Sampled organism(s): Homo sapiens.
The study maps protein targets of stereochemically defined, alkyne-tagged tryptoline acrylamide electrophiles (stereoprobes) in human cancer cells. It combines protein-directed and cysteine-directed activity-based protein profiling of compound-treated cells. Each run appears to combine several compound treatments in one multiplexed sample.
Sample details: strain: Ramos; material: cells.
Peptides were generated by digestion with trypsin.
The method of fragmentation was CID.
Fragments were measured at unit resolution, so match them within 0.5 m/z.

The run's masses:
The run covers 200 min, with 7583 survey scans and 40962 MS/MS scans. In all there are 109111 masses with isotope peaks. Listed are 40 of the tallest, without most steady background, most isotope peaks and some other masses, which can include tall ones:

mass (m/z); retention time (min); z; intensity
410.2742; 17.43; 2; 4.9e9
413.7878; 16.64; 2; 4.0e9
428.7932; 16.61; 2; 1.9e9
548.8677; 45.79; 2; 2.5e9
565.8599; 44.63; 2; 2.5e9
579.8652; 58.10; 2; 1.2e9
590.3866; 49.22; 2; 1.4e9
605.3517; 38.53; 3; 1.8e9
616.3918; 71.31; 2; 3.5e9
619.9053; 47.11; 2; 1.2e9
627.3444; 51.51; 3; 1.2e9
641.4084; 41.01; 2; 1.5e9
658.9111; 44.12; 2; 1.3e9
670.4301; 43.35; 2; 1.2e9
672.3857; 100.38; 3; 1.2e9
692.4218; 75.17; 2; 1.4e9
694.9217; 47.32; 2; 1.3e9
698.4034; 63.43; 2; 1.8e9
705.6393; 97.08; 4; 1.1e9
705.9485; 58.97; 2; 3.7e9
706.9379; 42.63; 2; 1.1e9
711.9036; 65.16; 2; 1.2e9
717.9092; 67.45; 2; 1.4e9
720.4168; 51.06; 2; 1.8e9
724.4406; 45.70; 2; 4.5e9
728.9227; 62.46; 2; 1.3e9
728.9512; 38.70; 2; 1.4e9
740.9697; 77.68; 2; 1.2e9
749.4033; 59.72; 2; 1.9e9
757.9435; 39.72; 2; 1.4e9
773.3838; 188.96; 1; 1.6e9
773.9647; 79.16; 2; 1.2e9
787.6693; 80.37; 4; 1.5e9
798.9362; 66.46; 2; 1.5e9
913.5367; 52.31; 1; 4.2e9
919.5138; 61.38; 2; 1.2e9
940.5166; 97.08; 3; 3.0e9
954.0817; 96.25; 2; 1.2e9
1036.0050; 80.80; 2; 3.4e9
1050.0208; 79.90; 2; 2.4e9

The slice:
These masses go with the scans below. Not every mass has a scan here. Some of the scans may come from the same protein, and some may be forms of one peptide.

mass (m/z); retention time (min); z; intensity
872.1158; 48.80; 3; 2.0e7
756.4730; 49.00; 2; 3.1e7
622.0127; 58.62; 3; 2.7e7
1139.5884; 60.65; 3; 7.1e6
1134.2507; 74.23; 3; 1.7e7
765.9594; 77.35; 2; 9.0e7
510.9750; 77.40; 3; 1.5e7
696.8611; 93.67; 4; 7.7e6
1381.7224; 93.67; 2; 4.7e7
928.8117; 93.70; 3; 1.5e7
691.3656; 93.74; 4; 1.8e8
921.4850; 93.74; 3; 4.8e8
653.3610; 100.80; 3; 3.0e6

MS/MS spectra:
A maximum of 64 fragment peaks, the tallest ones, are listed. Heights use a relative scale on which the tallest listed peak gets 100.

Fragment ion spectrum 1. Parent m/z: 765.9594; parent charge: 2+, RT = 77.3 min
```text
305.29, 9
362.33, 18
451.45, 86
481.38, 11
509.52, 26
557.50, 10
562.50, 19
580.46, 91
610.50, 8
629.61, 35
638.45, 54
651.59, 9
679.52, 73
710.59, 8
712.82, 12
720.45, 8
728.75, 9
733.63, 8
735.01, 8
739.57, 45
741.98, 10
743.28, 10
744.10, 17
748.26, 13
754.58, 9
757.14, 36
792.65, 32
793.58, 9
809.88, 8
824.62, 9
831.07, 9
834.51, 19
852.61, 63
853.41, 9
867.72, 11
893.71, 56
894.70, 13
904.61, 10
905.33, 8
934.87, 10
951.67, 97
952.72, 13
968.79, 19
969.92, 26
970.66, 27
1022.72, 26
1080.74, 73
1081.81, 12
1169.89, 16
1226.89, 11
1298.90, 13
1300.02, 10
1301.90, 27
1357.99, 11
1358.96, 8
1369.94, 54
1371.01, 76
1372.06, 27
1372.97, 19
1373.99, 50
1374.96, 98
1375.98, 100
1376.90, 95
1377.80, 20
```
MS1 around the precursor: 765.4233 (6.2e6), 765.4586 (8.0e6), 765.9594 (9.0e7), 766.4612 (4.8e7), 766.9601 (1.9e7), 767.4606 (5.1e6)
Match: (+304.21)-GFETLVEK(+304.21)
Posterior probability: 99%
From: Phosphatidylinositol-3-phosphate phosphatase MTMR1 (MTMR1, Q13613)
Peak assignments: 362.33 b1 | 451.45 y1 | 481.38 a2 | 509.52 b2 | 562.50 y2-H2O | 580.46 y2 | 610.50 a3 | 638.45 b3 | 679.52 y3 | 739.57 b4 | 757.14 precursor-H2O++ | 792.65 y4 | 793.58 y4 13C | 824.62 a5 | 834.51 b5-H2O | 852.61 b5 | 853.41 b5 13C | 893.71 y5 | 894.70 y5 13C | 951.67 b6 | 952.72 b6 13C | 1022.72 y6 | 1080.74 b7 | 1081.81 b7 13C | 1169.89 y7

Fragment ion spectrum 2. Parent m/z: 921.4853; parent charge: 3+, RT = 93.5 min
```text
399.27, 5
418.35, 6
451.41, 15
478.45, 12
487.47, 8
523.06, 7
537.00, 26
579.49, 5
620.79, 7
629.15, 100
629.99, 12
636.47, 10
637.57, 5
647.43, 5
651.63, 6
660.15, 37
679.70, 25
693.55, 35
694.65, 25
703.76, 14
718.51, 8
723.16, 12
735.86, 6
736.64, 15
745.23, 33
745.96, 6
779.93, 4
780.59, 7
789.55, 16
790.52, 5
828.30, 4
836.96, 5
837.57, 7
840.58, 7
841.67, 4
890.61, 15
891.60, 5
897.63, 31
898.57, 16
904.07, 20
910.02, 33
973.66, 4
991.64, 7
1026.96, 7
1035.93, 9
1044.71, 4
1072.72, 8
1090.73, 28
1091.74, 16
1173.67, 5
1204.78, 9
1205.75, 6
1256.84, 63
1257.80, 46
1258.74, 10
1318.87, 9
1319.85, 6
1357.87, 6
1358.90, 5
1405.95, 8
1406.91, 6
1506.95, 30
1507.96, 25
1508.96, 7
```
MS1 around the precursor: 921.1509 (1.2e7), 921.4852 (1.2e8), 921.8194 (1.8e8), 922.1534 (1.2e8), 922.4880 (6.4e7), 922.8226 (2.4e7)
Match: (+304.21)-IGGDAATTVNNSTPDFGFGGQK(+304.21)
Posterior probability: 99%
From: Far upstream element-binding protein 2 (KHSRP, Q92945)
Peak assignments: 418.35 b1 | 451.41 y1 | 523.06 y7++ | 579.49 y2 | 629.15 y9++ | 636.47 y3 | 637.57 y3 13C | 647.43 b4 | 660.15 b11++ | 679.70 y10++ | 693.55 y4 | 703.76 b12++ | 718.51 b5 | 723.16 y11++ | 745.23 b13-H2O++ | 779.93 y12++ | 789.55 b6 | 790.52 b6 13C | 836.96 y13++ | 840.58 y5 | 841.67 y5 13C | 890.61 b7 | 891.60 b7 13C | 897.63 y6 | 898.57 y6 13C | 973.66 b8-H2O | 991.64 b8 | 1035.93 b18++ | 1044.71 y7 | 1072.72 b9-H2O | 1090.73 b9 | 1091.74 b9 13C | 1204.78 b10 | 1205.75 b10 13C | 1256.84 y9 | 1257.80 y9 13C | 1318.87 b11 | 1319.85 b11 13C | 1357.87 y10 | 1358.90 y10 13C | 1405.95 b12 | 1406.91 b12 13C | 1506.95 b13 | 1507.96 b13 13C

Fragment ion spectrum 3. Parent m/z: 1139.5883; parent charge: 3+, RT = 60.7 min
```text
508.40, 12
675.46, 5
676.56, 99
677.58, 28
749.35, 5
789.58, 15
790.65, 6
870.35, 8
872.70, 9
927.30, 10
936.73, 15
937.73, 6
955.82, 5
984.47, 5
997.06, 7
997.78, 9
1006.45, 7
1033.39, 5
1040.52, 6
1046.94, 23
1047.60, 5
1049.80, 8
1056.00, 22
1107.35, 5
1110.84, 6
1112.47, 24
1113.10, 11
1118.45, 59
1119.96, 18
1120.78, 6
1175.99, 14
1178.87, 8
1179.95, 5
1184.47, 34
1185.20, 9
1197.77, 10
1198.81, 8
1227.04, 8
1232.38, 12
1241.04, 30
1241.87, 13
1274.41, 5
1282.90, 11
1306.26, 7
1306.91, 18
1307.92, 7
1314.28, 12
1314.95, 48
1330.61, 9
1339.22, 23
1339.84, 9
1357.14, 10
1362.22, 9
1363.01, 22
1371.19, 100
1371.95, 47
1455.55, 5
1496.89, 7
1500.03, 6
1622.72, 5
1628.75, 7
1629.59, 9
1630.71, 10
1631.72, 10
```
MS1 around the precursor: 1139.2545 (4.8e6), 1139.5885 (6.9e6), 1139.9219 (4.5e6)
Match: (+304.21)-GGPPGQFHDNAN(+0.98)GGQNGTVQEIM(+15.99)IPAGK(+304.21)
Posterior probability: 65%
Other candidates: (+304.21)-GGPPGQFHDN(+0.98)ANGGQNGTVQEIM(+15.99)IPAGK(+304.21), 10%; (+304.21)-GGPPGQFHDNANGGQN(+0.98)GTVQEIM(+15.99)IPAGK(+304.21), 10%
The doubt is over which residue is modified.
From: Far upstream element-binding protein 2 (KHSRP, Q92945)
Peak assignments (first sequence): 508.40 y2 | 676.56 y4 | 677.58 y4 13C | 789.58 y5 | 790.65 y5 13C | 870.35 b15++ | 936.73 y6 | 937.73 y6 13C | 997.78 b18-H2O++ | 1006.45 b18++ | 1049.80 y7 | 1056.00 b19++ | 1110.84 y19++ | 1119.96 b20++ | 1175.99 b21-H2O++ or b21-NH3++ | 1178.87 y8 | 1179.95 y8 13C | 1184.47 b21++ | 1197.77 b9 | 1198.81 b9 13C | 1232.38 b22-H2O++ | 1241.04 b22++ | 1306.91 y9 | 1307.92 y9 13C | 1314.95 b23++ | 1362.22 b24-H2O++ | 1371.19 b24++ | 1455.55 b26++ | 1500.03 y26++

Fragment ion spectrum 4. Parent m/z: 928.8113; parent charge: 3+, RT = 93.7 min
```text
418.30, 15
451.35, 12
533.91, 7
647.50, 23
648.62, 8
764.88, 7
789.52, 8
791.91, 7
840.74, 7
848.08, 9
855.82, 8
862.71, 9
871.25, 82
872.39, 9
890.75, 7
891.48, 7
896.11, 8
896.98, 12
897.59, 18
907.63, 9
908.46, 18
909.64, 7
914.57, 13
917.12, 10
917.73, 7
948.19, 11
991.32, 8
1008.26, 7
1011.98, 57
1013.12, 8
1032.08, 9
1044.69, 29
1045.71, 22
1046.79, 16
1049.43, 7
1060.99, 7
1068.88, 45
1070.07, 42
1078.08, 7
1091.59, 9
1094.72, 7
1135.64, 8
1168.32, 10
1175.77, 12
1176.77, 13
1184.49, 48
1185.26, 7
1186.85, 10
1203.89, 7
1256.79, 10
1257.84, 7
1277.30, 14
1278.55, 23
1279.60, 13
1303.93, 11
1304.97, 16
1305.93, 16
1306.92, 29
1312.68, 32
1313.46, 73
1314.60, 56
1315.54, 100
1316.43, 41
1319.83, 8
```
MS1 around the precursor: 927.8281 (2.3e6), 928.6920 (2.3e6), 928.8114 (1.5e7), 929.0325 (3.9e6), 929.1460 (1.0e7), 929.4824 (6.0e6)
Relative to scan 2, this peptide measures about 21.98 Da heavier. Recurring here: that scan's b1, b4, b6, b7, y1, y5 and y7. Shifted by that mass, divided by the ion's charge: scan 2's y9 to 1278.55, y13++ to 848.08.
Match: (+304.21)-IGGDAATTVNNSTPDFGFGGQK(+304.21) with a sodium ion in place of a proton (+21.982 Da); the site is not settled
Posterior probability: 90%
From: Far upstream element-binding protein 2 (KHSRP, Q92945)
Peak assignments: 418.30 b1 | 451.35 y1 | 647.50 b4 | 648.62 b4 13C | 789.52 b6 | 840.74 y5 | 848.08 y13++ | 871.25 b15++ | 890.75 b7 | 897.59 y6 or y14++ | 948.19 y15++ | 1044.69 y7 | 1045.71 y7 13C | 1094.72 b20-H2O++ | 1184.49 y21++ | 1186.85 b10-H2O | 1278.55 y9 | 1279.60 y9 13C

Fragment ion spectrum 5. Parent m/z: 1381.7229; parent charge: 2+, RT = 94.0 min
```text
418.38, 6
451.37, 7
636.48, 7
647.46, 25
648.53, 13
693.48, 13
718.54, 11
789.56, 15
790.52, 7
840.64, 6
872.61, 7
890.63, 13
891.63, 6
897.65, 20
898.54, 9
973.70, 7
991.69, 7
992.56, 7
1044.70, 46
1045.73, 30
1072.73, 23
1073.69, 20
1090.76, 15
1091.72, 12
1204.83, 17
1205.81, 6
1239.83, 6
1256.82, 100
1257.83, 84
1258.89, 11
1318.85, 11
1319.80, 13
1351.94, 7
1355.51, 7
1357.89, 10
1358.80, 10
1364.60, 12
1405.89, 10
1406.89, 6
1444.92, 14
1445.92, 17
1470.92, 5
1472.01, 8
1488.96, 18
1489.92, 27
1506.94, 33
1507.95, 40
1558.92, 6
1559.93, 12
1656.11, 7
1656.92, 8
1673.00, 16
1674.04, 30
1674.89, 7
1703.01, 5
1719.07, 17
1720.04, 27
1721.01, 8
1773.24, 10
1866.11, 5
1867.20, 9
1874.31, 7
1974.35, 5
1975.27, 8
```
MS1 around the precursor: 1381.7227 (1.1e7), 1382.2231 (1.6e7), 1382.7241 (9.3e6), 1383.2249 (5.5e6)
Same neutral mass as scan 2, in a different charge state and at about the same time. Recurring here: that scan's y1, y3, y4, y5, y6, y7, y9 and y10.
Match: (+304.21)-IGGDAATTVNNSTPDFGFGGQK(+304.21)
Posterior probability: 99%
From: Far upstream element-binding protein 2 (KHSRP, Q92945)
Peak assignments: 418.38 b1 | 451.37 y1 | 636.48 y3 | 647.46 b4 | 648.53 b4 13C | 693.48 y4 | 718.54 b5 | 789.56 b6 | 790.52 b6 13C | 840.64 y5 | 872.61 b7-H2O | 890.63 b7 | 891.63 b7 13C | 897.65 y6 | 898.54 y6 13C | 973.70 b8-H2O | 991.69 b8 | 1044.70 y7 | 1045.73 y7 13C | 1072.73 b9-H2O | 1090.76 b9 | 1091.72 b9 13C | 1204.83 b10 | 1205.81 b10 13C | 1239.83 y9-NH3 | 1256.82 y9 | 1257.83 y9 13C | 1318.85 b11 | 1357.89 y10 | 1358.80 y10 13C | 1405.89 b12 | 1406.89 b12 13C | 1444.92 y11 | 1488.96 b13-H2O | 1489.92 b13-NH3 | 1506.94 b13 | 1558.92 y12 | 1673.00 y13 | 1719.07 b15 | 1866.11 b16

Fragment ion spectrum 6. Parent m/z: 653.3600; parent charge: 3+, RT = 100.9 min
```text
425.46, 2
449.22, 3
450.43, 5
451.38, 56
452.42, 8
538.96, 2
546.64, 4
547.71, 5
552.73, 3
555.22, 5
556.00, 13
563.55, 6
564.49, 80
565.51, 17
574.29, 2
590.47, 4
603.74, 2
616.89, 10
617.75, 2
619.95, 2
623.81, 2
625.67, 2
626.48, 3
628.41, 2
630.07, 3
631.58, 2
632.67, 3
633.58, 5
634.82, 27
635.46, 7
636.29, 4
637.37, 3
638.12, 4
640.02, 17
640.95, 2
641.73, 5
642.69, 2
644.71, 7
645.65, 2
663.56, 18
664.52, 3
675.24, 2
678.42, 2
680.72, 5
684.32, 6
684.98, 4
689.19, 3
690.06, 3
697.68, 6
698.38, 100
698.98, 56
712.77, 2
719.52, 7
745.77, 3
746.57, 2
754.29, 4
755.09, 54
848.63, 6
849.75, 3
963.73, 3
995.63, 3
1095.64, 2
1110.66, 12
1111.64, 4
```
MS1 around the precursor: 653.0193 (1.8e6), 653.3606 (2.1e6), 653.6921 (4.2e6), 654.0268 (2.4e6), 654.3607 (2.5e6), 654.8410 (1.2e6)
Match: unassigned

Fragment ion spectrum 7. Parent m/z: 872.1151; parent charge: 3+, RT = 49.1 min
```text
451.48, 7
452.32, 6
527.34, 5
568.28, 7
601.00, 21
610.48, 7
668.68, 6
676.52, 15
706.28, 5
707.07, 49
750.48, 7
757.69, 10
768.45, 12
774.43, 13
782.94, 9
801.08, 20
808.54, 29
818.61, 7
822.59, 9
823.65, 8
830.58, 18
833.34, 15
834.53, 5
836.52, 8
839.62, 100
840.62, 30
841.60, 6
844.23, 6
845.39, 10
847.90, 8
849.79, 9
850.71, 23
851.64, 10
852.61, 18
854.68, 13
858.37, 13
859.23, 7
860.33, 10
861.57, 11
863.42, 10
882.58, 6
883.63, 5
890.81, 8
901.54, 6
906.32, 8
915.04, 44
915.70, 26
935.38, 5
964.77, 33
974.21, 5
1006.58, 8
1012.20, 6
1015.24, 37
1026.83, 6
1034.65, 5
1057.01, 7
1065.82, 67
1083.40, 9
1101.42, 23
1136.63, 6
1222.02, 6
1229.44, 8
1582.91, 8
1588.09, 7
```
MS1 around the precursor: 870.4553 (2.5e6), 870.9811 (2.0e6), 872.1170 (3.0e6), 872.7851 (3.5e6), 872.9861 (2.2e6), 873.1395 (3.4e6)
Match: IGGDAATTVNNSTPDFGFGGQK(+304.21)R
Posterior probability: 99%
From: Far upstream element-binding protein 2 (KHSRP, Q92945)
Peak assignments: 527.34 y7++ | 568.28 b7-H2O | 601.00 y8++ | 610.48 y14+++ | 707.07 y10++ | 757.69 y11++ | 768.45 b9-H2O | 774.43 y4-H2O | 801.08 y12++ or b17-H2O++ | 858.37 y13++ | 882.58 b10-H2O | 915.04 y14++ | 964.77 y15++ | 1015.24 y16++ | 1065.82 y17++ | 1101.42 b12 or y18++ | 1136.63 y19++

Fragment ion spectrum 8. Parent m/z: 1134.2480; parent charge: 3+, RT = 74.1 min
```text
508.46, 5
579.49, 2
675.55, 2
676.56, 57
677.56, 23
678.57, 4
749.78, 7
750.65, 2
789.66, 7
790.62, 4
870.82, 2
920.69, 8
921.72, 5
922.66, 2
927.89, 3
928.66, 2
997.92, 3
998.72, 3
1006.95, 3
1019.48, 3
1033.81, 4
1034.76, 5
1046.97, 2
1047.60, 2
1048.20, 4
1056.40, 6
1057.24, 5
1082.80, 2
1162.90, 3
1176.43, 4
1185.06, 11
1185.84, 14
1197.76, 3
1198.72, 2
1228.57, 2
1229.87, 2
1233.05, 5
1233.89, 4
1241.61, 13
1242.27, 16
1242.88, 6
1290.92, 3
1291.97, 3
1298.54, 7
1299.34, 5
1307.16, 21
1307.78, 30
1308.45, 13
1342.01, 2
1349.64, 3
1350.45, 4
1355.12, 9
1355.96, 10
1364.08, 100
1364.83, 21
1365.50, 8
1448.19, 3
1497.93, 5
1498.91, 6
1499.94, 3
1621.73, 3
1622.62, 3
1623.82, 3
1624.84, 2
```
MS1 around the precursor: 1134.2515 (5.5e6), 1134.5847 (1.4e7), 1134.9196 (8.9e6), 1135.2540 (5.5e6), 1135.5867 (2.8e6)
Match: (+304.21)-GGPPGQFHDNAN(+0.98)GGQNGTVQEIMIPAGK(+304.21)
Posterior probability: 70%
Other candidates: (+304.21)-GGPPGQFHDNANGGQN(+0.98)GTVQEIMIPAGK(+304.21), 15%; (+304.21)-GGPPGQFHDN(+0.98)ANGGQNGTVQEIMIPAGK(+304.21), 10%
The doubt is over which residue is modified.
From: Far upstream element-binding protein 2 (KHSRP, Q92945)
Peak assignments (first sequence): 508.46 y2 | 579.49 y3 | 676.56 y4 | 677.56 y4 13C | 789.66 y5 | 790.62 y5 13C | 920.69 y6 | 921.72 y6 13C | 1033.81 y7 | 1056.40 b19++ | 1082.80 b8 | 1162.90 y8 | 1197.76 b9 | 1198.72 b9 13C | 1290.92 y9 | 1291.97 y9 13C | 1497.93 b12

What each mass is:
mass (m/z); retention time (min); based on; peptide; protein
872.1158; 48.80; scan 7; IGGDAATTVNNSTPDFGFGGQK(+304.21)R; KHSRP
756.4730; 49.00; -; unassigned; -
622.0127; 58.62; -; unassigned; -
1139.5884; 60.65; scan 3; (+304.21)-GGPPGQFHDNAN(+0.98)GGQNGTVQEIM(+15.99)IPAGK(+304.21) (site uncertain); KHSRP
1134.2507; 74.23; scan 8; (+304.21)-GGPPGQFHDNAN(+0.98)GGQNGTVQEIMIPAGK(+304.21) (site uncertain); KHSRP
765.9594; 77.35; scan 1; (+304.21)-GFETLVEK(+304.21); MTMR1
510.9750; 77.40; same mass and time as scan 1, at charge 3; (+304.21)-GFETLVEK(+304.21); MTMR1
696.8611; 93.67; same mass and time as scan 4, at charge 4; (+304.21)-IGGDAATTVNNSTPDFGFGGQK(+304.21), carrying a sodium ion in place of a proton (+21.982 Da) at an undetermined site; KHSRP
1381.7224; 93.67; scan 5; (+304.21)-IGGDAATTVNNSTPDFGFGGQK(+304.21); KHSRP
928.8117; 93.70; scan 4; (+304.21)-IGGDAATTVNNSTPDFGFGGQK(+304.21) with a sodium ion in place of a proton (+21.982 Da) (unlocalised); KHSRP
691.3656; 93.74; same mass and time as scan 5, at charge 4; (+304.21)-IGGDAATTVNNSTPDFGFGGQK(+304.21); KHSRP
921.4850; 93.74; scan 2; (+304.21)-IGGDAATTVNNSTPDFGFGGQK(+304.21); KHSRP
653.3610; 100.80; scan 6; unassigned; -

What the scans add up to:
- Scans 2, 3, 4, 5, 7 and 8: 3 peptides of Far upstream element-binding protein 2 (KHSRP, Q92945). These scans cover residues 88-110 and 217-244 of its 711 residues.